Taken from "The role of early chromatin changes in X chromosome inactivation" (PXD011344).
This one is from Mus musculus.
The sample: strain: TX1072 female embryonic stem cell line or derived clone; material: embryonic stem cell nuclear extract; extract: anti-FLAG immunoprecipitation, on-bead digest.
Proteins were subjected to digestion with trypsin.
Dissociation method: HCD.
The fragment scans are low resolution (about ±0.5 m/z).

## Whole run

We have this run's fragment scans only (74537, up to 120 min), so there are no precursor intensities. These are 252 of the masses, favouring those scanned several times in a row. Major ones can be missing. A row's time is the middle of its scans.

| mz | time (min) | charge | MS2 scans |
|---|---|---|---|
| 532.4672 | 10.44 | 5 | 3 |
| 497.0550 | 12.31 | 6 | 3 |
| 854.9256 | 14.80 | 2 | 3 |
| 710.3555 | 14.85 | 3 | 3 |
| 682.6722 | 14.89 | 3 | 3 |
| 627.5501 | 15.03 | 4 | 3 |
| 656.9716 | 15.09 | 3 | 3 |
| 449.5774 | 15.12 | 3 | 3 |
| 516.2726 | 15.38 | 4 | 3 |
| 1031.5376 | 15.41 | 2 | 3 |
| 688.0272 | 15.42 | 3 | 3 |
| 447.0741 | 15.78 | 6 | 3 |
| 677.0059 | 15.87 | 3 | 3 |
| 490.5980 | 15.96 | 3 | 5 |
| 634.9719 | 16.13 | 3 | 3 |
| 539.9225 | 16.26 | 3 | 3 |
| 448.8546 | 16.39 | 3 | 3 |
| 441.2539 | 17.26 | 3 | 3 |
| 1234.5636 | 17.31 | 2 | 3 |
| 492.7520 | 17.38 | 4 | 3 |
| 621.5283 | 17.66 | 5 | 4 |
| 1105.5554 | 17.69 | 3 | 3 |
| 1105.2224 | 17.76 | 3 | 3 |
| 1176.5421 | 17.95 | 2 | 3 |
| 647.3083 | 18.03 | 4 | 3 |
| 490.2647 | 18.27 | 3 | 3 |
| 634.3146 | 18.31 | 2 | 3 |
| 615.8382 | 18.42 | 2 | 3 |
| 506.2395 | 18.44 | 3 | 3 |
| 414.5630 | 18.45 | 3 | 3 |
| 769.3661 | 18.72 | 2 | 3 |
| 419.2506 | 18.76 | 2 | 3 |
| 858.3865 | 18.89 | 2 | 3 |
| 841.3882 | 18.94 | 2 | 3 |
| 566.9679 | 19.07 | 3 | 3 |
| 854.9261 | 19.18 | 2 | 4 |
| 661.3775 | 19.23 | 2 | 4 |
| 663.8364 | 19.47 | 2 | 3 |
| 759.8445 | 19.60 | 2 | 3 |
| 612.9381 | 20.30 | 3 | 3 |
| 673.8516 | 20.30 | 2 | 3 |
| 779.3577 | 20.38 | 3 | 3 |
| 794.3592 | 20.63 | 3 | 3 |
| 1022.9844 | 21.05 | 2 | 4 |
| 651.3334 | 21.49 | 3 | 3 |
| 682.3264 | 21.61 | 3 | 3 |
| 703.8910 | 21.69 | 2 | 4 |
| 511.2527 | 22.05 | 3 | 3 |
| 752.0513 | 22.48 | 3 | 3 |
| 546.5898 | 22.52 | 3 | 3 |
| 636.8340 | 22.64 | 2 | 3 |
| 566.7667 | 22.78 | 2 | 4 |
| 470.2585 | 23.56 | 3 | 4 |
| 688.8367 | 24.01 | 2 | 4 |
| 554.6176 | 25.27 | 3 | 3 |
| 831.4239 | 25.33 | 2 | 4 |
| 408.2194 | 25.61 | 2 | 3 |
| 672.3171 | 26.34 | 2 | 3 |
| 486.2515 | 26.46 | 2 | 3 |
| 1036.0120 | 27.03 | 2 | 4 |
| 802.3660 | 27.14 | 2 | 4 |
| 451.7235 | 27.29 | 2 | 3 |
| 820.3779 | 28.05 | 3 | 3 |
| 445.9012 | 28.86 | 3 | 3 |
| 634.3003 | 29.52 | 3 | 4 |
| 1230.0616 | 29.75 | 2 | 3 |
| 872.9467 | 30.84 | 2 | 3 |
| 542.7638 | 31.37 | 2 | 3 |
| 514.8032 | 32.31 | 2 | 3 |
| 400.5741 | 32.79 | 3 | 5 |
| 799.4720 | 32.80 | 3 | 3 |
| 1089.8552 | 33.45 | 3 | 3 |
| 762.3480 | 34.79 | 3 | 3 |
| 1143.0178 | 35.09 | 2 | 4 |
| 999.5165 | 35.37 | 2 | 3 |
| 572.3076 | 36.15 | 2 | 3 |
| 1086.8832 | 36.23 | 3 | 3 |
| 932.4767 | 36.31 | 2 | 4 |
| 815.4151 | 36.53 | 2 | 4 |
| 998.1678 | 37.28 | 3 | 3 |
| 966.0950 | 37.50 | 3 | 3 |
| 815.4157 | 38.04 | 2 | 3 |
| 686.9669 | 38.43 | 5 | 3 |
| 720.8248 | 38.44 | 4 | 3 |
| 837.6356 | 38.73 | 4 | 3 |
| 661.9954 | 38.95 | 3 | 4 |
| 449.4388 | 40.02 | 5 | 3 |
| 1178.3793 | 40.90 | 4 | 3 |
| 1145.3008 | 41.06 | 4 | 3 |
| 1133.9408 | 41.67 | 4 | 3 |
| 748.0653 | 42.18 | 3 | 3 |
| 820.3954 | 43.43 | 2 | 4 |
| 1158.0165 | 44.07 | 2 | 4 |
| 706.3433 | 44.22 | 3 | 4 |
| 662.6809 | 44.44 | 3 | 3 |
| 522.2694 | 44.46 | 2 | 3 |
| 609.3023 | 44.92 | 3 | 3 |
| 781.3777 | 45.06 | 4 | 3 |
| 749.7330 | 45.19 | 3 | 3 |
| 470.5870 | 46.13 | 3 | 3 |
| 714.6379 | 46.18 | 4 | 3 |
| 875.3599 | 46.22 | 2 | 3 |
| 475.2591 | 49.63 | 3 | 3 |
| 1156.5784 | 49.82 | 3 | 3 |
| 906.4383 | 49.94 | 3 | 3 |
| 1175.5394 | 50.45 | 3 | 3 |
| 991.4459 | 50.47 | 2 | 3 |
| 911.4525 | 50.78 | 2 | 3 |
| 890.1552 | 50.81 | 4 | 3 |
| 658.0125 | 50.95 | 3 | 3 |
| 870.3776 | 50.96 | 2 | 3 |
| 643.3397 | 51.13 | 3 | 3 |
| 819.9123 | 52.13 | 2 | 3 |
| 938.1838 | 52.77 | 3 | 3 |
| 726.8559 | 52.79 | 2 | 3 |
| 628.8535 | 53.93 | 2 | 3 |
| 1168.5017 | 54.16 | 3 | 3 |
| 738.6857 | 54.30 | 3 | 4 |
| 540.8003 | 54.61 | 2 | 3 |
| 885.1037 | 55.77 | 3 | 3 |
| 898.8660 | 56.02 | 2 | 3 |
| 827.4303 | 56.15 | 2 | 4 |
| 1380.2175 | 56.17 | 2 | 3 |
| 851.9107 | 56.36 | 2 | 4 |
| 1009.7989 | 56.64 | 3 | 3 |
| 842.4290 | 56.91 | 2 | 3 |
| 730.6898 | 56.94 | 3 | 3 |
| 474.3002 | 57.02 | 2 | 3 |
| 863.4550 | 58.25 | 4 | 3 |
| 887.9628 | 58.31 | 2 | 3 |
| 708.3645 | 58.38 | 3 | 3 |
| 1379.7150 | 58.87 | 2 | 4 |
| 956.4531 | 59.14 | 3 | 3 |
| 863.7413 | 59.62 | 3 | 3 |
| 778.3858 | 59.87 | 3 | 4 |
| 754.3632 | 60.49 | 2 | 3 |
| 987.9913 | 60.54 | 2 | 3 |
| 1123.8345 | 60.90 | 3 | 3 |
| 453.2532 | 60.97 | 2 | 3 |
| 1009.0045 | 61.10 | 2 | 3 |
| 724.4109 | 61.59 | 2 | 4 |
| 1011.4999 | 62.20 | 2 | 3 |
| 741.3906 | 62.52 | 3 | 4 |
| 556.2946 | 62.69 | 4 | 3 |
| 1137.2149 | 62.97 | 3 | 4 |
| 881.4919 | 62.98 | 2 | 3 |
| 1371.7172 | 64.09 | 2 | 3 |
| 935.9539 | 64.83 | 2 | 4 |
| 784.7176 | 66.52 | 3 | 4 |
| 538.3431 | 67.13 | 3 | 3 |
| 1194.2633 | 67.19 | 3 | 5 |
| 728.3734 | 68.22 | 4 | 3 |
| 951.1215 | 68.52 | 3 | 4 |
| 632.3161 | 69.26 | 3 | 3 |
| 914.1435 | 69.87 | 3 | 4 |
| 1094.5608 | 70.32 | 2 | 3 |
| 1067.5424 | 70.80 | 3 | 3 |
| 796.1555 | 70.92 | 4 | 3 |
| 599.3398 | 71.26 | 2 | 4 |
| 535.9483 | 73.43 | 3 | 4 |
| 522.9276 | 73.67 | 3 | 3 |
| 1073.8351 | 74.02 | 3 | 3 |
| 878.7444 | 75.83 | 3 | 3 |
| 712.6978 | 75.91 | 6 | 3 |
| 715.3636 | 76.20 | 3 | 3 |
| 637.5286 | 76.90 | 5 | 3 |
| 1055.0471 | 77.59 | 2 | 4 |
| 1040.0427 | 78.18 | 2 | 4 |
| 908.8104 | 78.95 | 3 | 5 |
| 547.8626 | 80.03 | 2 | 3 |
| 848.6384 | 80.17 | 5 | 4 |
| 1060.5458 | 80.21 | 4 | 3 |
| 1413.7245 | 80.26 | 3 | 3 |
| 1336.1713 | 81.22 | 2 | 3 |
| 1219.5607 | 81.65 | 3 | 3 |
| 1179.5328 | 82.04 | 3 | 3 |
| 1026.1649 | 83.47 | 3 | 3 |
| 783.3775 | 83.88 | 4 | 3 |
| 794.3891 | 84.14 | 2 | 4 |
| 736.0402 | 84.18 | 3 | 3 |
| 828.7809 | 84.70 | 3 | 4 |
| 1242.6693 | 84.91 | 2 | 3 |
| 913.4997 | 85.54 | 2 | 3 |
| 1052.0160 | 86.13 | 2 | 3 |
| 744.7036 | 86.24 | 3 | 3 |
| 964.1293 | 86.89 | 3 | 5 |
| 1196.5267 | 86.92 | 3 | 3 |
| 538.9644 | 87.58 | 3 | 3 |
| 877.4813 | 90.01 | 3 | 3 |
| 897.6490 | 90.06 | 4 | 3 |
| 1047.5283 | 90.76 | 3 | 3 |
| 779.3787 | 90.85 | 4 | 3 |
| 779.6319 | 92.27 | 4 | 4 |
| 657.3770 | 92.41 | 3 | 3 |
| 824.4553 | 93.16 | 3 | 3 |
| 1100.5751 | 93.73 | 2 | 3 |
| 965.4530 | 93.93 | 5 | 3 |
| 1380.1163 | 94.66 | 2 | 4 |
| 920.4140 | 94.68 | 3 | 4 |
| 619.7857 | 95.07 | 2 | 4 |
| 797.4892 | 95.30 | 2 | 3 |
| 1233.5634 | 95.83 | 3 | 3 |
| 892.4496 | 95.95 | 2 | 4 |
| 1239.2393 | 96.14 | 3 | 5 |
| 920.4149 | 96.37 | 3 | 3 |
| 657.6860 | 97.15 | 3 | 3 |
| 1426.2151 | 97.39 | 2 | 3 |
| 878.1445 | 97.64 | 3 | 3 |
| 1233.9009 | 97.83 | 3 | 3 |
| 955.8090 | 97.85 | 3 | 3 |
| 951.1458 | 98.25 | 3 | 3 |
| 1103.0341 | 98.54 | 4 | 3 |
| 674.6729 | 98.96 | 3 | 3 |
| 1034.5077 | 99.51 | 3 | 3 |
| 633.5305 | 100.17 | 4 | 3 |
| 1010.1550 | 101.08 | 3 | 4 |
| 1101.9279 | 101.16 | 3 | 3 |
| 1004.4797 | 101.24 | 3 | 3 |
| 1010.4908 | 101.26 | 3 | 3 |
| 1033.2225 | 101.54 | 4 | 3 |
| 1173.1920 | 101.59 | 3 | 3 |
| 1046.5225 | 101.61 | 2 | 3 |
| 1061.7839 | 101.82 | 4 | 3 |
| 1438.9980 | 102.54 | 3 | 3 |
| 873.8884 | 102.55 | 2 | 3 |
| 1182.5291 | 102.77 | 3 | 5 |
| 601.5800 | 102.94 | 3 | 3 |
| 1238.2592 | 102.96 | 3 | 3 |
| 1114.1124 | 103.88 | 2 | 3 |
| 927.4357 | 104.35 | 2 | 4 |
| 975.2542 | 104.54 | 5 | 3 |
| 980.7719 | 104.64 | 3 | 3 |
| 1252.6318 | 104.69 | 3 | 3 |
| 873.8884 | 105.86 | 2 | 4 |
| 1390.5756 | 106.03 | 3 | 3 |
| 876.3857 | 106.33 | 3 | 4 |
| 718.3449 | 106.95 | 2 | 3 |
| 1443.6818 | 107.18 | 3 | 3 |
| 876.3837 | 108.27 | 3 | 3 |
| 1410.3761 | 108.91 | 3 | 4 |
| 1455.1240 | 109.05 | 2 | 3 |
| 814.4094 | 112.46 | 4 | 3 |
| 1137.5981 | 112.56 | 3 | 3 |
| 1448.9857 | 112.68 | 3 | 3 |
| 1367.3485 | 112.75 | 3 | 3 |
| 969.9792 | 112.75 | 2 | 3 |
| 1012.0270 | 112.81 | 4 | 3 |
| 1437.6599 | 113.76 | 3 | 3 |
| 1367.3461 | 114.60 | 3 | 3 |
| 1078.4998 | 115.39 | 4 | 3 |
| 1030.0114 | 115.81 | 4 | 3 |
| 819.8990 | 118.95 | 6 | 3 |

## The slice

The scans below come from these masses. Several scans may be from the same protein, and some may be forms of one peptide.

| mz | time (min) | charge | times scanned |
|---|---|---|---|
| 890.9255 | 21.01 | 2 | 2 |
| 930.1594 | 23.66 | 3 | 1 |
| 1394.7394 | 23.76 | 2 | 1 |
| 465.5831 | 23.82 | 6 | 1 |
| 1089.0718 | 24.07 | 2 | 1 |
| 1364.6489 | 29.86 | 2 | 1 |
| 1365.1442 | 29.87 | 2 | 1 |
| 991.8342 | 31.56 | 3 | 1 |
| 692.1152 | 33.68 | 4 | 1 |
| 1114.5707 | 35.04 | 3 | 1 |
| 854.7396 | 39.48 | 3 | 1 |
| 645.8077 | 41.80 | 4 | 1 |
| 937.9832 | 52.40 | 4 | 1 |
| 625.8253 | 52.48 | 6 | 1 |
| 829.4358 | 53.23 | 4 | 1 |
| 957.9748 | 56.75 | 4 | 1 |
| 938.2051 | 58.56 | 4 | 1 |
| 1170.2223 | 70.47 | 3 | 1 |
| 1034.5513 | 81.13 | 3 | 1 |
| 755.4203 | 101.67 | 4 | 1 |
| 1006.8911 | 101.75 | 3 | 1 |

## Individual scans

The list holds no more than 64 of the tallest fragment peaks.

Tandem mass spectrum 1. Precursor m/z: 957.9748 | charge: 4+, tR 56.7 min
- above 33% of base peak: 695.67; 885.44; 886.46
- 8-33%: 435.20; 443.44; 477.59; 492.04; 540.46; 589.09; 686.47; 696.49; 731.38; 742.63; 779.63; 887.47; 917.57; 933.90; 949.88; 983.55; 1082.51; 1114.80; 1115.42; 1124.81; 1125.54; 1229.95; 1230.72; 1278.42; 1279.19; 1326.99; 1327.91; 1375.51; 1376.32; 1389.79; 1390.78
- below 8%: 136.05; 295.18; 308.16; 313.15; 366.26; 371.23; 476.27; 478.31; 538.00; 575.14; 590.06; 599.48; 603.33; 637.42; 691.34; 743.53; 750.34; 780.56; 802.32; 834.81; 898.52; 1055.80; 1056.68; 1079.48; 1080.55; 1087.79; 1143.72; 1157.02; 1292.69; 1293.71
Labelled peaks:
- 371.23: y3 +HSK
- 1082.51: y10
- 1292.69: y12 +PL
- 1389.79: y13 +P
- 695.67: y13²⁺
- 779.63: y15²⁺ +PA
- 1124.81: y21²⁺
- 750.34: y21³⁺
- 1229.95: y23²⁺ +PL
- 1278.42: y24²⁺ +P
- 1326.99: y25²⁺ +P
- 1375.51: y26²⁺ +P
- 917.57: y26³⁺
- 949.88: y27³⁺ +P
- 435.20: b3 +RYD
- 731.38: b6 +PAQ
- 366.26: b6²⁺
- 802.32: b7 +A
- 983.55: b8 +T[Phospho]
- 1080.55: b9 +P
- 885.44: b8-H3PO4
- 443.44: b8-H3PO4²⁺
- 1079.48: b10-H3PO4
- 540.46: b10-H3PO4²⁺
- 637.42: b12-H3PO4²⁺
- 742.63: b14-H3PO4²⁺
- 898.52: b17-H3PO4²⁺
- 1087.79: b20-H3PO4²⁺
- 492.04: b9-H3PO4²⁺ or b8²⁺
- 589.09: b11-H3PO4²⁺ or b10²⁺
- 933.90: p-H3PO4⁴⁺
- 136.05: imm Y
- 886.46: b8-H3PO4 iso1
- 1293.71: y12 iso1
- 1390.78: y13 iso1
Possible peptides:
  RYDPAQAT[Phospho]PPPPPLPSQYSQPAPPLSSSSLHIHSK: highly likely
Source protein: Tight junction protein 1 (Tjp1, P39447)

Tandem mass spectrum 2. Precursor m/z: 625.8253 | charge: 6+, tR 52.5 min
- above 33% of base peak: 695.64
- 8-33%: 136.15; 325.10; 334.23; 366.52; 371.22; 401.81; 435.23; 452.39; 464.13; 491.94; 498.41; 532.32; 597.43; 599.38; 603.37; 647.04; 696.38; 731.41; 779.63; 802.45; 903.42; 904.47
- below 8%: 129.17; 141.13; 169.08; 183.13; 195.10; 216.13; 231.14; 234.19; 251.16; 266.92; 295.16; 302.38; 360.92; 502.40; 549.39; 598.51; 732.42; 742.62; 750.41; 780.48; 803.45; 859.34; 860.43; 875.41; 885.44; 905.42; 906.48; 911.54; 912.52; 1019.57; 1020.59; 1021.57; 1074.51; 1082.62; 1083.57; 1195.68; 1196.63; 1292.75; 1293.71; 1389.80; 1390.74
Labelled peaks:
- 234.19: y2 +SK
- 371.22: y3 +H
- 498.41: y9²⁺
- 1082.62: y10 +S
- 1195.68: y11 +L
- 1292.75: y12 +P
- 647.04: y12²⁺
- 1389.80: y13 +P
- 695.64: y13²⁺
- 779.63: y15²⁺ +PA
- 435.23: b3 +RYD
- 532.32: b4 +P
- 603.37: b5 +A
- 731.41: b6 +Q
- 366.52: b6²⁺
- 802.45: b7 +A
- 401.81: b7²⁺
- 903.42: b8 +T
- 452.39: b8²⁺
- 549.39: b10²⁺ +PP
- 216.13: y2-H2O
- 885.44: b8-H2O
- 491.94: b9-H2O²⁺
- 136.15: imm Y
- 732.42: b6 iso1
- 904.47: b8 iso1
- 1083.57: y10 iso1
- 1293.71: y12 iso1
- 1390.74: y13 iso1
Possible peptides:
  RYDPAQATPPPPPLPSQYSQPAPPLSSSSLHIHSK via the M+1 peak: highly likely
Source protein: Tight junction protein 1 (Tjp1, P39447)

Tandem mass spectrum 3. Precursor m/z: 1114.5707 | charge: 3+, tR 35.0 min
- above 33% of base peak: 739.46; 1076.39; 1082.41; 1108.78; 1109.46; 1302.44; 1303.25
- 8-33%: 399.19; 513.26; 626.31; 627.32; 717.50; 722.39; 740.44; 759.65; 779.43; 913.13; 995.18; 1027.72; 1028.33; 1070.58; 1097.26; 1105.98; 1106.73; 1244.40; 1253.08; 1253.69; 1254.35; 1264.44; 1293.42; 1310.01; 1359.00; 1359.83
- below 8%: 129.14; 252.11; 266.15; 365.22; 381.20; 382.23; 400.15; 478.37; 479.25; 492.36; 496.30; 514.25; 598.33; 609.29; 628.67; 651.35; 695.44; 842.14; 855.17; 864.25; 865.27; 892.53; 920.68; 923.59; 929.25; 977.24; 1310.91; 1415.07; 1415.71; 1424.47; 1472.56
Labelled peaks:
- 492.36: y4
- 717.50: y6 +PK
- 913.13: y16²⁺
- 977.24: y17²⁺ +K
- 1253.69: y22²⁺
- 1302.44: y23²⁺ +P
- 1359.00: y24²⁺ +L
- 1472.56: y26²⁺ +NL
- 1027.72: y27³⁺ +H
- 399.19: b3 +FNH
- 513.26: b4 +N
- 626.31: b5 +L
- 739.46: b6 +L
- 923.59: b8 +PS
- 695.44: b12²⁺
- 759.65: b13²⁺ +K
- 929.25: b16²⁺ +PEL
- 129.14: y1-H2O
- 1293.42: y23-H2O²⁺
- 1310.01: y24-H3PO4²⁺
- 995.18: y27-H3PO4³⁺
- 381.20: b3-H2O
- 382.23: b3-NH3
- 496.30: b4-NH3
- 722.39: b6-NH3
- 1264.44: b23-H3PO4²⁺
- 598.33: a5
- 1082.41: p-H3PO4³⁺
- 1108.78: p-H2O³⁺
- 400.15: b3 iso1
- 514.25: b4 iso1
- 627.32: b5 iso1
- 740.44: b6 iso1
Possible peptides:
  FNHNLLPSETVHKPELSSKTPTS[Phospho]PKTLMK: more likely than not
  FNHNLLPSETVHKPELSSKT[Phospho]PTSPKTLMK: less likely
Too few site-determining ions to place the modification firmly.
Source protein: Tight junction protein 1 (Tjp1, P39447)

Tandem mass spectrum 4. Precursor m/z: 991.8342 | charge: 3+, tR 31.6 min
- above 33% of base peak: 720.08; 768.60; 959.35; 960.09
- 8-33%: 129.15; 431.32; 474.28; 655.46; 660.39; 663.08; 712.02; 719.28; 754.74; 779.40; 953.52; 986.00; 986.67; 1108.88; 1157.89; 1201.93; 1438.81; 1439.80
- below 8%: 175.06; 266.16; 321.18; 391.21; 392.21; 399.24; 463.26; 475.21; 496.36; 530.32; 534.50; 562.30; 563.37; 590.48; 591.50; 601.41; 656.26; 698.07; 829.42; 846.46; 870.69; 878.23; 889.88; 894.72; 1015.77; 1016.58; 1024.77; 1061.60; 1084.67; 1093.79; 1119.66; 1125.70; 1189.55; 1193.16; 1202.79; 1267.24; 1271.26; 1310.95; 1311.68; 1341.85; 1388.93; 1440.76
Labelled peaks:
- 321.18: y3 +SSK
- 660.39: y6 +PEL
- 463.26: y8²⁺ +HK
- 1125.70: y10 +TV
- 1341.85: y12 +SE
- 1438.81: y13 +P
- 720.08: y13²⁺
- 1015.77: y18²⁺
- 1201.93: y21²⁺ +PKF
- 399.24: b6²⁺
- 655.46: b10²⁺
- 712.02: b11²⁺ +L
- 768.60: b12²⁺ +L
- 1093.79: b18²⁺
- 1157.89: b19²⁺ +K
- 129.15: y1-H2O
- 474.28: b4-H3PO4
- 779.40: b6-H2O
- 846.46: b7-H3PO4
- 719.28: b12-H3PO4²⁺
- 1084.67: b18-H2O²⁺
- 1108.88: b19-H3PO4²⁺
- 663.08: b11-H3PO4²⁺ or y12-NH3²⁺
- 959.35: p-H3PO4³⁺
- 986.00: p-H2O³⁺
- 475.21: b4-H3PO4 iso1
- 1439.80: y13 iso1
Possible peptides:
  KFES[Phospho]PKFNHNLLPSETVHKPELSSK: more likely than not
Source protein: Tight junction protein 1 (Tjp1, P39447), if the peptide is right

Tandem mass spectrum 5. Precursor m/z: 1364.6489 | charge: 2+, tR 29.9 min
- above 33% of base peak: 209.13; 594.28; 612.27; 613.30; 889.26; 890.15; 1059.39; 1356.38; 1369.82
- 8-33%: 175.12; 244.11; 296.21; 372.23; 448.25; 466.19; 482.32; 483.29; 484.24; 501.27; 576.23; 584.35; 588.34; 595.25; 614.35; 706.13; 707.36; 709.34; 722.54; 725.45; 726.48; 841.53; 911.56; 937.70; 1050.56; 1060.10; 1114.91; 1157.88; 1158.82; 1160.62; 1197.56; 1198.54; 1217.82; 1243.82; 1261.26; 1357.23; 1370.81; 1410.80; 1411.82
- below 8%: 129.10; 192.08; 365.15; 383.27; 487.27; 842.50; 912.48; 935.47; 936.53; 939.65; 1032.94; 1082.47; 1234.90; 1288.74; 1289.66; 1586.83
Labelled peaks:
- 244.11: y2 +PK
- 372.23: y3 +K
- 487.27: y4 +D
- 588.34: y5 +T
- 725.45: y6 +H
- 911.56: y8 +SV
- 1288.74: y11 +ETF
- 1059.39: y19²⁺
- 209.13: b2 +AH
- 296.21: b3 +S
- 383.27: b4 +S
- 484.24: b5 +T
- 612.27: b6 +Q
- 709.34: b7 +P
- 935.47: b9 +PE
- 1082.47: b10 +F
- 1197.56: b11 +D
- 129.10: y1-H2O
- 192.08: b2-NH3
- 365.15: b4-H2O
- 466.19: b5-H2O
- 594.28: b6-H2O
- 584.35: a6
- 613.30: b6 iso1
- 726.48: y6 iso1
- 912.48: y8 iso1
- 1289.66: y11 iso1
Possible peptides:
  AHSSTQPPEFDSGVETFSVHTDKPK: almost certain
Source protein: Tight junction protein 1 (Tjp1, P39447)

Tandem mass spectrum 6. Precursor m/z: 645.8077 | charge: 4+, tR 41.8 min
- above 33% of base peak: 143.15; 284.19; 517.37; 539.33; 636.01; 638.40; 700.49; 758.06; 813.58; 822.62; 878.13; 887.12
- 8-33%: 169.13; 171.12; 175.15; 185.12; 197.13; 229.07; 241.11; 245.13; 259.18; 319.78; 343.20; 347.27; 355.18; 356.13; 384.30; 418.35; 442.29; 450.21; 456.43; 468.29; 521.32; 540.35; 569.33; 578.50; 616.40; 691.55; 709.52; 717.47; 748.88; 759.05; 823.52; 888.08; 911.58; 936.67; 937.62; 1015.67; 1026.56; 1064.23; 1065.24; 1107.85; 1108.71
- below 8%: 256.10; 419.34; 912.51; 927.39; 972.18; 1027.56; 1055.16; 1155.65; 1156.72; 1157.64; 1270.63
Labelled peaks:
- 175.15: y1 +R
- 347.27: y3 +TA
- 418.35: y4 +A
- 517.37: y5 +V
- 259.18: y5²⁺
- 616.40: y6 +V
- 717.47: y7 +T
- 911.58: y9 +GH
- 456.43: y9²⁺
- 1026.56: y10 +D
- 1155.65: y11 +E
- 578.50: y11²⁺
- 1270.63: y12 +D
- 636.01: y12²⁺
- 700.49: y13²⁺ +E
- 758.06: y14²⁺ +D
- 822.62: y15²⁺ +E
- 887.12: y16²⁺ +E
- 936.67: y17²⁺ +V
- 972.18: y18²⁺ +A
- 1015.67: y19²⁺ +S
- 1064.23: y20²⁺ +P
- 1107.85: y21²⁺ +S
- 171.12: b2 +AV
- 638.40: b7
- 319.78: b7²⁺
- 709.52: b8 +A
- 748.88: y14-H2O²⁺
- 813.58: y15-H2O²⁺
- 927.39: y17-H2O²⁺
- 1055.16: y20-H2O²⁺
- 143.15: a2
- 691.55: y13-H2O²⁺ or b8-H2O
- 419.34: y4 iso1
- 912.51: y9 iso1
- 1027.56: y10 iso1
- 1156.72: y11 iso1
Possible peptides:
  AVPVSPSAVEEDEDEDGHTVVATAR: almost certain
Source protein: Tight junction protein 1 (Tjp1, P39447)

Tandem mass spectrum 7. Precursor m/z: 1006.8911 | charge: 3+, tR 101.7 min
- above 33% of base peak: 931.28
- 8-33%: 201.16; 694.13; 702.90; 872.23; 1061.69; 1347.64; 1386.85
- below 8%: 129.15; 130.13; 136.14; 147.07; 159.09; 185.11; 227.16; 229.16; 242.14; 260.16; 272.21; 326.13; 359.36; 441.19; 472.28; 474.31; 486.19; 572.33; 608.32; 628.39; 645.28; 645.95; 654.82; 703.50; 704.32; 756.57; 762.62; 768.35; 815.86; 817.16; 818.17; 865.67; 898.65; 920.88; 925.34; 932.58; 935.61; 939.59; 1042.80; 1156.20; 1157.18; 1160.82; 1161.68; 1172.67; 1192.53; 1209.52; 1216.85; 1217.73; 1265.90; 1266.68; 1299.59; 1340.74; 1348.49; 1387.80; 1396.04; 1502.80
Labelled peaks:
- 147.07: y1 +K
- 260.16: y2 +L
- 359.36: y3 +V
- 472.28: y4 +L
- 1061.69: y9
- 1160.82: y10 +V
- 1386.85: y12 +PE
- 694.13: y12²⁺
- 872.23: y15²⁺ +LKD
- 1042.80: y18²⁺ +PED
- 1156.20: y20²⁺ +KV
- 1347.64: y23²⁺ +PWV
- 1396.04: y24²⁺ +P
- 931.28: y24³⁺
- 229.16: b2 +DI
- 326.13: b3 +P
- 935.61: b8
- 817.16: b14²⁺
- 865.67: b15²⁺ +P
- 129.15: y1-H2O
- 201.16: a2
- 159.09: imm W
- 1387.80: y12 iso1
Possible peptides:
  DIPPWVKVPEDLKDPEVFQVQSLVLK: almost certain
Source protein: Developmental pluripotency-associated protein 5A (Dppa5a, Q9CQS7)

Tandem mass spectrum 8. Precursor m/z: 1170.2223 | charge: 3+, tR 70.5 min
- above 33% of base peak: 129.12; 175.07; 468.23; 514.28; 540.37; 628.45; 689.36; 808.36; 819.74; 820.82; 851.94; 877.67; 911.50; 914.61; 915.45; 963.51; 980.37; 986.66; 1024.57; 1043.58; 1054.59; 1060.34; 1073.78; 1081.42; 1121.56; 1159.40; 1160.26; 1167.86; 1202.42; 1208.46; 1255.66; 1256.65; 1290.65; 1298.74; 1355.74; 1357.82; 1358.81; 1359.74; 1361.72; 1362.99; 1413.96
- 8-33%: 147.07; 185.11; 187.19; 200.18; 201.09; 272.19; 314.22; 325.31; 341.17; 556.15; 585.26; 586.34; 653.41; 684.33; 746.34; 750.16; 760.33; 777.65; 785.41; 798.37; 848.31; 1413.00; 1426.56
Labelled peaks:
- 147.07: y1 +K
- 777.65: y13²⁺
- 1298.74: y23²⁺
- 1362.99: y24²⁺ +Q
- 1413.00: y25²⁺ +T
- 585.26: b6
- 684.33: b7 +V
- 785.41: b8 +T
- 808.36: b16²⁺
- 914.61: b18²⁺ +VL
- 129.12: y1-H2O
- 187.19: y2-NH3
- 653.41: y6-H2O
- 314.22: b3-H2O
- 1426.56: b14-NH3
Possible peptides:
  ESDPGVVTQDVNTTTAVLQNEN[Deamidated]EYMTPVRDGK: less likely
  ESDPGVVTQDVNTTTAVLQN[Deamidated]ENEYMTPVRDGK: less likely
  ESDPGVVTQDVNTTTAVLQ[Deamidated]NENEYMTPVRDGK: less likely
  ESDPGVVTQDVNTTTAVLQNENEYMTPVRDGK via the M+1 peak: less likely
Source protein: Non-SMC condensin I complex, subunit G (Ncapg, E9PWG6), if the peptide is right

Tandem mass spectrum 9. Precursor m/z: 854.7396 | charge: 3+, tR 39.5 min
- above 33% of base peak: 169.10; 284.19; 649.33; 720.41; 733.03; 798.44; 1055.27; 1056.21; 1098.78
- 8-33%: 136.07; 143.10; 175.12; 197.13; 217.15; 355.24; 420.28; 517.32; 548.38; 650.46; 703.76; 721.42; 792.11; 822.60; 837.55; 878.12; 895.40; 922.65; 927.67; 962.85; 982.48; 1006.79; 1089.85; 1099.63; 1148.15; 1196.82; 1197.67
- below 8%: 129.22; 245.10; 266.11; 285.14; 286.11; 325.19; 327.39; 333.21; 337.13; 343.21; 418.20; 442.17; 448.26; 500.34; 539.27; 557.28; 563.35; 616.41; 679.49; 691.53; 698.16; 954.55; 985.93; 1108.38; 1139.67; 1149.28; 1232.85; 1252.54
Labelled peaks:
- 175.12: y1 +R
- 418.20: y4 +ATA
- 517.32: y5 +V
- 616.41: y6 +V
- 822.60: y15²⁺
- 878.12: y16²⁺ +E[Dehydrated]
- 927.67: y17²⁺ +V
- 962.85: y18²⁺ +A
- 1006.79: y19²⁺ +S
- 1055.27: y20²⁺ +P
- 703.76: y20³⁺
- 1098.78: y21²⁺ +S
- 733.03: y21³⁺
- 1148.15: y22²⁺ +V
- 1196.82: y23²⁺ +P
- 798.44: y23³⁺
- 355.24: b8²⁺
- 1108.38: b22²⁺
- 500.34: y5-NH3
- 837.55: y8-NH3
- 1252.54: y12-H2O
- 143.10: a2
Possible peptides:
  AVPVSPSAVE[Dehydrated]EDEDEDGHTVVATAR: less likely
  AVPVSPSAVEEDED[Dehydrated]EDGHTVVATAR: less likely
  AVPVSPSAVEEDEDED[Dehydrated]GHTVVATAR: less likely
  AVPVSPSAVEEDEDE[Dehydrated]DGHTVVATAR: less likely
Too few site-determining ions to place the modification firmly.
Source protein: Tight junction protein 1 (Tjp1, P39447), if the peptide is right

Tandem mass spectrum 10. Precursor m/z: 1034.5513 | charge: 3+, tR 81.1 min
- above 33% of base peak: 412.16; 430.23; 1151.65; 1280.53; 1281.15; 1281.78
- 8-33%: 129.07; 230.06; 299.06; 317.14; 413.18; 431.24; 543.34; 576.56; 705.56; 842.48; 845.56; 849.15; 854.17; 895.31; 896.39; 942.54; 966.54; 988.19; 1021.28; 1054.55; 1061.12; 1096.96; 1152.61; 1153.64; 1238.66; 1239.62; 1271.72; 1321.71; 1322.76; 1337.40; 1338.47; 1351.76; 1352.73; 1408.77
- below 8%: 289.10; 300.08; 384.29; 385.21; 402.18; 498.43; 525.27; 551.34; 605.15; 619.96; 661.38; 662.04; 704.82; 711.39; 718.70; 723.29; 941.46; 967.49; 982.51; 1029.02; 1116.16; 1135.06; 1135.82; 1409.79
Labelled peaks:
- 551.34: y5
- 711.39: y7 +CG
- 842.48: y8 +M
- 941.46: y9 +V
- 1054.55: y10 +L
- 1151.65: y11 +P
- 576.56: y11²⁺
- 1238.66: y12 +S
- 619.96: y12²⁺
- 1351.76: y13 +L
- 1280.53: y24²⁺
- 854.17: y24³⁺
- 230.06: b2 +DN
- 317.14: b3 +S
- 430.23: b4 +I
- 543.34: b5 +L
- 129.07: y1-H2O
- 299.06: b3-H2O
- 412.16: b4-H2O
- 525.27: b5-H2O
- 289.10: a3
- 402.18: a4
- 1322.76: a12
- 431.24: b4 iso1
- 1152.61: y11 iso1
- 1239.62: y12 iso1
- 1352.73: y13 iso1
Possible peptides:
  DNSILPPLDKEKGETLLSPLVMCGPHGLK: highly likely
Source protein: Tight junction protein 1 (Tjp1, P39447)

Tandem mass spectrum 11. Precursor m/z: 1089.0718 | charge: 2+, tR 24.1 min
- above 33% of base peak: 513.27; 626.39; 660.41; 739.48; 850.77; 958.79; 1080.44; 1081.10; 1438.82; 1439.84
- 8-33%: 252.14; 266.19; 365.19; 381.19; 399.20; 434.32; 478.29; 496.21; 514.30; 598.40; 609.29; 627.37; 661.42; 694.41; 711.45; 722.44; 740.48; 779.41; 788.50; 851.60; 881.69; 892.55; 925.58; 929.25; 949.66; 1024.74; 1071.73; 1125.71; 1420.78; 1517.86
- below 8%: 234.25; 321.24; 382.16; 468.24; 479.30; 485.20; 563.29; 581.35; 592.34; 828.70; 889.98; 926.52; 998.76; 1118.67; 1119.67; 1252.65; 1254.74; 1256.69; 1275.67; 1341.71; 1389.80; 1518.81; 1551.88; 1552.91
Labelled peaks:
- 321.24: y3 +SSK
- 434.32: y4 +L
- 563.29: y5 +E
- 660.41: y6 +P
- 788.50: y7 +K
- 925.58: y8 +H
- 1024.74: y9 +V
- 1125.71: y10 +T
- 1254.74: y11 +E
- 1341.71: y12 +S
- 1438.82: y13 +P
- 1551.88: y14 +L
- 889.98: y16²⁺ +NL
- 958.79: y17²⁺ +H
- 399.20: b3 +FNH
- 513.27: b4 +N
- 626.39: b5 +L
- 739.48: b6 +L
- 1252.65: b11
- 1389.80: b12 +H
- 1517.86: b13 +K
- 929.25: b16²⁺ +PEL
- 1420.78: y13-H2O
- 949.66: y17-H2O²⁺
- 381.19: b3-H2O
- 496.21: b4-NH3
- 609.29: b5-NH3
- 722.44: b6-NH3
- 485.20: a4
- 598.40: a5
- 711.45: a6
- 1080.44: p-H2O²⁺
- 514.30: b4 iso1
- 627.37: b5 iso1
- 661.42: y6 iso1
- 740.48: b6 iso1
- 926.52: y8 iso1
- 1439.84: y13 iso1
- 1518.81: b13 iso1
- 1552.91: y14 iso1
Possible peptides:
  FNHNLLPSETVHKPELSSK: almost certain
Source protein: Tight junction protein 1 (Tjp1, P39447)

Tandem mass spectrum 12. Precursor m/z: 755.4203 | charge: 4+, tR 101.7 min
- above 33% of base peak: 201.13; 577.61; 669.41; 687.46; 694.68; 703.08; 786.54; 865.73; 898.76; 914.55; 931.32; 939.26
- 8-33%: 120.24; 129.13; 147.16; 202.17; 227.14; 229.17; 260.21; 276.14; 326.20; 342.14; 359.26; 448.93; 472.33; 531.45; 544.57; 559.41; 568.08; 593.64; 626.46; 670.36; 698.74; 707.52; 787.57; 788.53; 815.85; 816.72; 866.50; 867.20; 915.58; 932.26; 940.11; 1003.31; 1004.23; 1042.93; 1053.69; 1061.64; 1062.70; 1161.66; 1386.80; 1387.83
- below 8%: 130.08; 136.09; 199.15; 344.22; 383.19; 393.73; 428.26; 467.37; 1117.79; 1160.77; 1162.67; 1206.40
Same neutral mass as scan 7, in a different charge state and at about the same time. Recurring here: scan 7's y2, y3, y4, y9, y10, y12, y18²⁺ and y24³⁺.
Labelled peaks:
- 147.16: y1 +K
- 260.21: y2 +L
- 359.26: y3 +V
- 472.33: y4 +L
- 559.41: y5 +S
- 687.46: y6 +Q
- 344.22: y6²⁺
- 786.54: y7 +V
- 393.73: y7²⁺
- 914.55: y8 +Q
- 1061.64: y9 +F
- 531.45: y9²⁺
- 1160.77: y10 +V
- 1386.80: y12 +PE
- 815.85: y14²⁺ +KD
- 1042.93: y18²⁺
- 898.76: y23³⁺
- 931.32: y24³⁺ +P
- 229.17: b2 +DI
- 326.20: b3 +P
- 1161.66: b10
- 816.72: b14²⁺
- 865.73: b15²⁺ +P
- 577.61: b15³⁺
- 129.13: y1-H2O
- 669.41: y6-H2O
- 201.13: a2
- 120.24: imm F
- 670.36: y6-H2O iso1
- 787.57: y7 iso1
- 915.58: y8 iso1
- 1062.70: y9 iso1
- 1162.67: b10 iso1
- 1387.83: y12 iso1
Possible peptides:
  DIPPWVKVPEDLKDPEVFQVQSLVLK: almost certain
Source protein: Developmental pluripotency-associated protein 5A (Dppa5a, Q9CQS7)

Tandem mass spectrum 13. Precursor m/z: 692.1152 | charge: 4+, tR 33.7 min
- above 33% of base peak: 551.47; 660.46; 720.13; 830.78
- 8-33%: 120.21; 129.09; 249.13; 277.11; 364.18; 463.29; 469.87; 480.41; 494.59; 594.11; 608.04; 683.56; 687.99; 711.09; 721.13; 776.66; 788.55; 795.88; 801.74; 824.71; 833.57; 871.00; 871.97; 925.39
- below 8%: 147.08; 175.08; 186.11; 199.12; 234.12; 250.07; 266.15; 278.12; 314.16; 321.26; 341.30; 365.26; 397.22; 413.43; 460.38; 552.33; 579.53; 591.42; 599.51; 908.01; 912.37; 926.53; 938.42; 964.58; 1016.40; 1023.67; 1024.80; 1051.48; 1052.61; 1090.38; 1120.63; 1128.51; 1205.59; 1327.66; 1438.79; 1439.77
Against scan 11, the neutral mass is about 588.30 Da heavier. Shared peaks include that scan's y3, y6, y7, y8 and y13. Shifted by that mass: that scan's b6 to 1327.66 (b11 here).
Labelled peaks:
- 147.08: y1 +K
- 234.12: y2 +S
- 321.26: y3 +S
- 660.46: y6 +PEL
- 788.55: y7 +K
- 925.39: y8 +H
- 463.29: y8²⁺
- 1438.79: y13
- 720.13: y13²⁺
- 480.41: y13³⁺
- 776.66: y14²⁺ +L
- 594.11: y16³⁺ +NL
- 801.74: y21³⁺
- 830.78: y22³⁺ +S
- 277.11: b2 +FE
- 364.18: b3 +S
- 494.59: b8²⁺
- 551.47: b9²⁺ +N
- 608.04: b10²⁺ +L
- 1327.66: b11 +L
- 129.09: y1-H2O
- 711.09: y13-H2O²⁺
- 249.13: a2
- 687.99: p-H2O⁴⁺
- 120.21: imm F
- 926.53: y8 iso1
Possible peptides:
  FESPKFNHNLLPSETVHKPELSSK: almost certain
Source protein: Tight junction protein 1 (Tjp1, P39447)

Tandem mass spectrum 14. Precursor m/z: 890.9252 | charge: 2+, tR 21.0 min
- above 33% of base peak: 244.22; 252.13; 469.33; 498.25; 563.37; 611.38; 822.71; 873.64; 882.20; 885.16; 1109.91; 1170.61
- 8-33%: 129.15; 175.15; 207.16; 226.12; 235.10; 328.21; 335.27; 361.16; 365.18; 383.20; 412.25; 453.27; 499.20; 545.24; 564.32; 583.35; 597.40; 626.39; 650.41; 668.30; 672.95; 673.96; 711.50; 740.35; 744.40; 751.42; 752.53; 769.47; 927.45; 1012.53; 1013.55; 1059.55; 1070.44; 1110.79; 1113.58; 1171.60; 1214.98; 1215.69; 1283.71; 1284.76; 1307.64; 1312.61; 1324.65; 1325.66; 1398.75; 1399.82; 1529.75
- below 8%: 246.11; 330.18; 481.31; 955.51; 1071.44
Labelled peaks:
- 244.22: y2 +PK
- 412.25: y4 +PA
- 469.33: y5 +G
- 597.40: y6 +K
- 711.50: y7 +N
- 1012.53: y9 +WD
- 1113.58: y10 +T
- 1170.61: y11 +G
- 1283.71: y12 +I
- 1398.75: y13 +D
- 1529.75: y14 +M
- 822.71: y15²⁺ +N
- 252.13: b2 +HN
- 383.20: b3 +M
- 498.25: b4 +D
- 611.38: b5 +I
- 668.30: b6 +G
- 769.47: b7 +T
- 955.51: b8 +W
- 1070.44: b9 +D
- 1312.61: b11 +NK
- 129.15: y1-H2O
- 226.12: y2-H2O
- 235.10: b2-NH3
- 365.18: b3-H2O
- 481.31: b4-NH3
- 650.41: b6-H2O
- 751.42: b7-H2O
- 583.35: a5
- 927.45: a8
- 882.20: p-H2O²⁺
- 499.20: b4 iso1
- 1013.55: y9 iso1
- 1071.44: b9 iso1
- 1171.60: y11 iso1
- 1284.76: y12 iso1
- 1399.82: y13 iso1
Possible peptides:
  HNMDIGTWDNKGPAPK: almost certain
Source protein: YTH domain-containing family protein 1 (Ythdf1, P59326)

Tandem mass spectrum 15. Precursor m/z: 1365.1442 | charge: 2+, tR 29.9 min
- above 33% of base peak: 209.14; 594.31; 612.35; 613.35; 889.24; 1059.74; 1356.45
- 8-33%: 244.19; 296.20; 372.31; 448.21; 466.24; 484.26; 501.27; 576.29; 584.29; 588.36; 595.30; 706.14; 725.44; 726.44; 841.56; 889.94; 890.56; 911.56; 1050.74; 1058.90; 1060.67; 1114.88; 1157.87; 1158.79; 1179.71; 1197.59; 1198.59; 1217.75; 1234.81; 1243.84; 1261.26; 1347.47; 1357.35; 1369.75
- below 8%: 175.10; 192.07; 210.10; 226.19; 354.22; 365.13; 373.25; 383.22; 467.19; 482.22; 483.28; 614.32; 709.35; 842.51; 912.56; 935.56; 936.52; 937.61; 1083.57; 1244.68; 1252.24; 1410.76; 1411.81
Labelled peaks:
- 244.19: y2 +PK
- 372.31: y3 +K
- 588.36: y5 +TD
- 725.44: y6 +H
- 911.56: y8 +SV
- 209.14: b2 +AH
- 296.20: b3 +S
- 383.22: b4 +S
- 484.26: b5 +T
- 612.35: b6 +Q
- 709.35: b7 +P
- 935.56: b9 +PE
- 1197.59: b11 +FD
- 226.19: y2-H2O
- 354.22: y3-H2O
- 1369.75: y12-H2O
- 365.13: b4-H2O
- 466.24: b5-H2O
- 594.31: b6-H2O
- 584.29: a6
- 373.25: y3 iso1
- 613.35: b6 iso1
- 726.44: y6 iso1
- 912.56: y8 iso1
- 1198.59: b11 iso1
Possible peptides:
  AHSSTQPPEFDSGVETFSVHTDKPK via the M+1 peak: about even
Source protein: Tight junction protein 1 (Tjp1, P39447), if the peptide is right

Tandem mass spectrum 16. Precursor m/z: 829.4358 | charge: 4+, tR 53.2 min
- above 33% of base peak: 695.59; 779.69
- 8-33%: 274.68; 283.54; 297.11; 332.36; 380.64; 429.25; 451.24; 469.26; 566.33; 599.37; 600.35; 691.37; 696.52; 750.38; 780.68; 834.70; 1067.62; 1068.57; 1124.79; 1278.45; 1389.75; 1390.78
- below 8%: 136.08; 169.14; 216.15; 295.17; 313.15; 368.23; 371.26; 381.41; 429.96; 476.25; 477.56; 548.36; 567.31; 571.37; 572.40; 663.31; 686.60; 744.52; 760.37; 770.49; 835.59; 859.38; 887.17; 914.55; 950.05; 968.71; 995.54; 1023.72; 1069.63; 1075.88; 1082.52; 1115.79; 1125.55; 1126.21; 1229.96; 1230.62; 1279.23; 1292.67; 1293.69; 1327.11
Compared with scan 1, the neutral mass is about 514.16 Da lighter. Shared peaks include that scan's y10, y12, y13, y13²⁺, y15²⁺, y21²⁺, y21³⁺ and y24²⁺. Moved by the same mass: scan 1's b8 to 469.26 (b5 here), b9 to 566.33 (b6 here).
Labelled peaks:
- 371.26: y3 +HSK
- 995.54: y9
- 1082.52: y10 +S
- 1292.67: y12 +PL
- 1389.75: y13 +P
- 695.59: y13²⁺
- 779.69: y15²⁺ +PA
- 887.17: y17²⁺ +SQ
- 968.71: y18²⁺ +Y
- 1124.79: y21²⁺ +PSQ
- 750.38: y21³⁺
- 1278.45: y24²⁺ +PPL
- 169.14: b2 +PA
- 297.11: b3 +Q
- 368.23: b4 +A
- 469.26: b5 +T
- 566.33: b6 +P
- 663.31: b7 +P
- 332.36: b7²⁺
- 760.37: b8 +P
- 380.64: b8²⁺
- 429.25: b9²⁺ +P
- 1067.62: b11 +PL
- 216.15: y2-H2O
- 834.70: y16-H2O²⁺
- 451.24: b5-H2O
- 548.36: b6-H2O
- 136.08: imm Y
- 567.31: b6 iso1
- 1068.57: b11 iso1
- 1293.69: y12 iso1
- 1390.78: y13 iso1
Possible peptides:
  PAQATPPPPPLPSQYSQPAPPLSSSSLHIHSK: almost certain
Source protein: Tight junction protein 1 (Tjp1, P39447)

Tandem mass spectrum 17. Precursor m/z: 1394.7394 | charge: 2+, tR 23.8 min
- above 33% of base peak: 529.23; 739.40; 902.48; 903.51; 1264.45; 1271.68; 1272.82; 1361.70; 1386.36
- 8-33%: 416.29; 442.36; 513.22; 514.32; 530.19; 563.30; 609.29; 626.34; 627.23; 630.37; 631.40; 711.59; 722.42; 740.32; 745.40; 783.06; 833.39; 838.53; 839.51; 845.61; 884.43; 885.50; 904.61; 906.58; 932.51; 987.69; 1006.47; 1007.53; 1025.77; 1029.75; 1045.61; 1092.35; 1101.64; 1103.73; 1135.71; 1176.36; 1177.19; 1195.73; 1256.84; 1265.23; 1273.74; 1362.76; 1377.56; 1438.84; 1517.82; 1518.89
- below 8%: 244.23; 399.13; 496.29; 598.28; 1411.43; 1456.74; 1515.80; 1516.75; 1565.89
Compared with scan 11, the neutral mass is about 611.34 Da heavier. Recurring here: scan 11's b3, b4, b5, b6 and b13. Shifted by that mass, divided by the ion's charge: scan 11's y3 to 932.51 (y9 here), y4 to 1045.61 (y10 here), y6 to 1271.68 (y12 here), y16²⁺ to 1195.73 (y22²⁺ here), y17²⁺ to 1264.45 (y23²⁺ here).
Labelled peaks:
- 529.23: y5
- 630.37: y6 +T
- 845.61: y8 +SK
- 932.51: y9 +S
- 1045.61: y10 +L
- 1271.68: y12 +PE
- 1025.77: y19²⁺
- 1195.73: y22²⁺ +NLL
- 1264.45: y23²⁺ +H
- 399.13: b3 +FNH
- 513.22: b4 +N
- 626.34: b5 +L
- 739.40: b6 +L
- 1517.82: b13
- 496.29: b4-NH3
- 609.29: b5-NH3
- 722.42: b6-NH3
- 906.58: b8-NH3
- 1135.71: b10-H2O
- 598.28: a5
- 1361.70: a12
- 530.19: y5 iso1
- 627.23: b5 iso1
- 631.40: y6 iso1
- 740.32: b6 iso1
- 1518.89: b13 iso1
Possible peptides:
  FNHNLLPSETVHKPELSSKTPTSPK: almost certain
Source protein: Tight junction protein 1 (Tjp1, P39447)

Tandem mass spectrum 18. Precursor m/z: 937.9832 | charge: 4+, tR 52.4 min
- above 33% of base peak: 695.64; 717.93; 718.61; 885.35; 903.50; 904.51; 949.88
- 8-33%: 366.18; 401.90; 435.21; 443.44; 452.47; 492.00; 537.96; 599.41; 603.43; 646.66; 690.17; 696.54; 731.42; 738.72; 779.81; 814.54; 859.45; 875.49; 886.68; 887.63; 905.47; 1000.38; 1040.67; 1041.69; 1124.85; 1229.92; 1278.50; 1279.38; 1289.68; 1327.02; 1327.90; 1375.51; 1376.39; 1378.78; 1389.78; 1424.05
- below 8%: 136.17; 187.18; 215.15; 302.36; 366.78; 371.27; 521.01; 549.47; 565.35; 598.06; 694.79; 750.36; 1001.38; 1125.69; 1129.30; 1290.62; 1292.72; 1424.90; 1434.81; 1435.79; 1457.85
Relative to scan 1, the neutral mass is about 79.97 Da lighter. Recurring here: that scan's y13²⁺, y21²⁺, y21³⁺, y23²⁺, y24²⁺, y25²⁺, y26²⁺ and y27³⁺. Moved by the same mass: that scan's b8 to 903.50, b9 to 1000.38.
Labelled peaks:
- 371.27: y3 +HSK
- 1292.72: y12
- 1389.78: y13 +P
- 695.64: y13²⁺
- 717.93: y20³⁺
- 1124.85: y21²⁺ +P
- 750.36: y21³⁺
- 1229.92: y23²⁺ +PL
- 1278.50: y24²⁺ +P
- 1327.02: y25²⁺ +P
- 1375.51: y26²⁺ +P
- 1424.05: y27²⁺ +P
- 949.88: y27³⁺
- 435.21: b3 +RYD
- 731.42: b6 +PAQ
- 366.18: b6²⁺
- 401.90: b7²⁺ +A
- 903.50: b8 +T
- 452.47: b8²⁺
- 1000.38: b9 +P
- 549.47: b10²⁺ +P
- 598.06: b11²⁺ +P
- 694.79: b13²⁺ +PP
- 875.49: a8
- 603.43: b5 or y5-H2O
- 136.17: imm Y
- 904.51: b8 iso1
- 1001.38: b9 iso1
Possible peptides:
  RYDPAQATPPPPPLPSQYSQPAPPLSSSSLHIHSK: almost certain
Source protein: Tight junction protein 1 (Tjp1, P39447)

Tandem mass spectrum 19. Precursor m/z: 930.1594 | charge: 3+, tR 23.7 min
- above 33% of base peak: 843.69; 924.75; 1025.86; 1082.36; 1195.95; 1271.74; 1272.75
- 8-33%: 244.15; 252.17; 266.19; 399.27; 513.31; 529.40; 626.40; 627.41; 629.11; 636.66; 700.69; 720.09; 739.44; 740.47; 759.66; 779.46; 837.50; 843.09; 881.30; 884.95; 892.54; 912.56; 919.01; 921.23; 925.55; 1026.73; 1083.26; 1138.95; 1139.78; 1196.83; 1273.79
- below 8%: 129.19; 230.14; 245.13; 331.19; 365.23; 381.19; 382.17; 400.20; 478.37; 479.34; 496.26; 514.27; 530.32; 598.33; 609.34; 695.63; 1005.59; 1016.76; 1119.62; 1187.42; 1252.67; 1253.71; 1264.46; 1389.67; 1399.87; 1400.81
Same neutral mass as scan 17, in a different charge state and at about the same time. Shared peaks include that scan's b3, b4, b5, b6, y5, y12, y19²⁺ and y22²⁺.
Labelled peaks:
- 331.19: y3 +SPK
- 529.40: y5 +PT
- 1271.74: y12
- 636.66: y12²⁺
- 1399.87: y13 +K
- 700.69: y13²⁺
- 1025.86: y19²⁺
- 1082.36: y20²⁺ +L
- 1138.95: y21²⁺ +L
- 1195.95: y22²⁺ +N
- 881.30: y24³⁺ +NH
- 399.27: b3 +FNH
- 513.31: b4 +N
- 626.40: b5 +L
- 739.44: b6 +L
- 1252.67: b11
- 1389.67: b12 +H
- 695.63: b12²⁺
- 759.66: b13²⁺ +K
- 129.19: y1-H2O
- 381.19: b3-H2O
- 496.26: b4-NH3
- 609.34: b5-NH3
- 598.33: a5
- 244.15: y2 or b2-H2O
- 400.20: b3 iso1
- 530.32: y5 iso1
- 627.41: b5 iso1
- 1272.75: y12 iso1
- 1400.81: y13 iso1
Possible peptides:
  FNHNLLPSETVHKPELSSKTPTSPK: highly likely
Source protein: Tight junction protein 1 (Tjp1, P39447)

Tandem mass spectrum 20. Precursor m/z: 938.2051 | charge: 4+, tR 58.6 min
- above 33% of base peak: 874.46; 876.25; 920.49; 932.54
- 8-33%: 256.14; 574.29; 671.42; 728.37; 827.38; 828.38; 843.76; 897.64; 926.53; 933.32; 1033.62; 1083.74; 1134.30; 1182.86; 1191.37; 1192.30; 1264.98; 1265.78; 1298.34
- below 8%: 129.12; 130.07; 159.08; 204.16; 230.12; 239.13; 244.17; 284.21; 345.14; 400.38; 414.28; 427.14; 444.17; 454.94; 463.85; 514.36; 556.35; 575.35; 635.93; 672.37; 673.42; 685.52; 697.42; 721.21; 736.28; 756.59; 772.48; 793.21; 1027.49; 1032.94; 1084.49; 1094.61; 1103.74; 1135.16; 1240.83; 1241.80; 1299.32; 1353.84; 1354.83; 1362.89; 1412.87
Labelled peaks:
- 204.16: y2 +GK
- 671.42: y6
- 772.48: y7 +T
- 897.64: y15²⁺
- 1083.74: y19²⁺
- 1134.30: y20²⁺ +T
- 1191.37: y21²⁺ +N
- 1240.83: y22²⁺ +V
- 1298.34: y23²⁺ +D
- 1412.87: y25²⁺ +TQ
- 230.12: b5²⁺
- 728.37: b8 +DPG
- 827.38: b9 +V
- 414.28: b9²⁺
- 926.53: b10 +V
- 463.85: b10²⁺
- 1027.49: b11 +T
- 514.36: b11²⁺
- 635.93: b13²⁺ +QD
- 685.52: b14²⁺ +V
- 843.76: b17²⁺ +NTT
- 129.12: y1-H2O
- 920.49: b19-H2O²⁺
- 574.29: b6 or y5
- 672.37: y6 iso1
- 828.38: b9 iso1
Possible peptides:
  GGKESDPGVVTQDVNTTTAVLQNENEYMTPVRDGK: almost certain
Source protein: Non-SMC condensin I complex, subunit G (Ncapg, E9PWG6)

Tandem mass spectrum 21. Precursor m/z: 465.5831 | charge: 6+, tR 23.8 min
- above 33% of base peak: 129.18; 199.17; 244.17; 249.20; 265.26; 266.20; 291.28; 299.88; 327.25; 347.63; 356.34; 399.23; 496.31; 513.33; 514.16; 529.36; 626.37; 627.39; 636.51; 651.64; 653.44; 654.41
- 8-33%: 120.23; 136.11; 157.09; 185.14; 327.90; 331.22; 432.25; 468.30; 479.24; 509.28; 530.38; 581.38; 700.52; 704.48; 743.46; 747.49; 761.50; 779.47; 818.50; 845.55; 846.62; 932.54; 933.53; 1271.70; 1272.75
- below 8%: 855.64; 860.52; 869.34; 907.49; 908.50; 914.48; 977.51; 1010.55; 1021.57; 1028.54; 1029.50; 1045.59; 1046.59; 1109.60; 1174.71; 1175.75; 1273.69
The same neutral mass as scan 19, in a different charge state and at about the same time. Recurring here: scan 19's b3, b5, y3, y5, y12, y12²⁺ and y13²⁺.
Labelled peaks:
- 244.17: y2 +PK
- 331.22: y3 +S
- 432.25: y4 +T
- 529.36: y5 +P
- 265.26: y5²⁺
- 845.55: y8 +SKT
- 932.54: y9 +S
- 1045.59: y10 +L
- 1174.71: y11 +E
- 1271.70: y12 +P
- 636.51: y12²⁺
- 700.52: y13²⁺ +K
- 869.34: y16²⁺ +TVH
- 977.51: y18²⁺ +SE
- 399.23: b3 +FNH
- 626.37: b5 +NL
- 129.18: y1-H2O
- 914.48: y9-H2O
- 1028.54: y10-NH3
- 513.33: b4 or y14³⁺
- 818.50: y15²⁺ or b7-H2O
- 120.23: imm F
- 530.38: y5 iso1
- 1029.50: y10-NH3 iso1
- 1046.59: y10 iso1
- 1175.75: y11 iso1
- 1272.75: y12 iso1
Possible peptides:
  FNHNLLPSETVHKPELSSKTPTSPK: almost certain
Source protein: Tight junction protein 1 (Tjp1, P39447)

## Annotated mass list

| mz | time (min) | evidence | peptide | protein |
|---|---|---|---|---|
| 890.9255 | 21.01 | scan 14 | HNMDIGTWDNKGPAPK | Ythdf1 |
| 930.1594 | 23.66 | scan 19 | FNHNLLPSETVHKPELSSKTPTSPK | Tjp1 |
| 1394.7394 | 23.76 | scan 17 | FNHNLLPSETVHKPELSSKTPTSPK | Tjp1 |
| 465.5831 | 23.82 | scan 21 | FNHNLLPSETVHKPELSSKTPTSPK | Tjp1 |
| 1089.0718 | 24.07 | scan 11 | FNHNLLPSETVHKPELSSK | Tjp1 |
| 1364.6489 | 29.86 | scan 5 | AHSSTQPPEFDSGVETFSVHTDKPK | Tjp1 |
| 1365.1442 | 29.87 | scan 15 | AHSSTQPPEFDSGVETFSVHTDKPK via the M+1 peak (only a guess) | Tjp1, if the peptide is right |
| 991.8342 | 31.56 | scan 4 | KFES[Phospho]PKFNHNLLPSETVHKPELSSK (uncertain) | Tjp1, if the peptide is right |
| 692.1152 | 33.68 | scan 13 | FESPKFNHNLLPSETVHKPELSSK | Tjp1 |
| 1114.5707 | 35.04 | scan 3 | FNHNLLPSETVHKPELSSKTPTS[Phospho]PKTLMK (site uncertain) | Tjp1 |
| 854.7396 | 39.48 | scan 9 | AVPVSPSAVE[Dehydrated]EDEDEDGHTVVATAR (only a guess) | Tjp1, if the peptide is right |
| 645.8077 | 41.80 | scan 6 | AVPVSPSAVEEDEDEDGHTVVATAR | Tjp1 |
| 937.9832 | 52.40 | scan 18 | RYDPAQATPPPPPLPSQYSQPAPPLSSSSLHIHSK | Tjp1 |
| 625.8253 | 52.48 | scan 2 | RYDPAQATPPPPPLPSQYSQPAPPLSSSSLHIHSK via the M+1 peak | Tjp1 |
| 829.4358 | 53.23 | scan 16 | PAQATPPPPPLPSQYSQPAPPLSSSSLHIHSK | Tjp1 |
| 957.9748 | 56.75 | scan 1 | RYDPAQAT[Phospho]PPPPPLPSQYSQPAPPLSSSSLHIHSK | Tjp1 |
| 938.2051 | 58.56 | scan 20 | GGKESDPGVVTQDVNTTTAVLQNENEYMTPVRDGK | Ncapg |
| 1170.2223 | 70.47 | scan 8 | ESDPGVVTQDVNTTTAVLQNEN[Deamidated]EYMTPVRDGK (only a guess) | Ncapg, if the peptide is right |
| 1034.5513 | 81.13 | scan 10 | DNSILPPLDKEKGETLLSPLVMCGPHGLK | Tjp1 |
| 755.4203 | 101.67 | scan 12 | DIPPWVKVPEDLKDPEVFQVQSLVLK | Dppa5a |
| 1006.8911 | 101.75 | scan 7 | DIPPWVKVPEDLKDPEVFQVQSLVLK | Dppa5a |

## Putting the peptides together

- Scans 1, 2, 3, 5, 6, 10, 11, 13, 16, 17, 18, 19 and 21: 9 peptides of Tight junction protein 1 (Tjp1, P39447). These scans cover residues 1416-1450, 1540-1598, 1610-1634 and 1675-1703 of its 1745 residues. Scans 4, 9 and 15 may belong here too.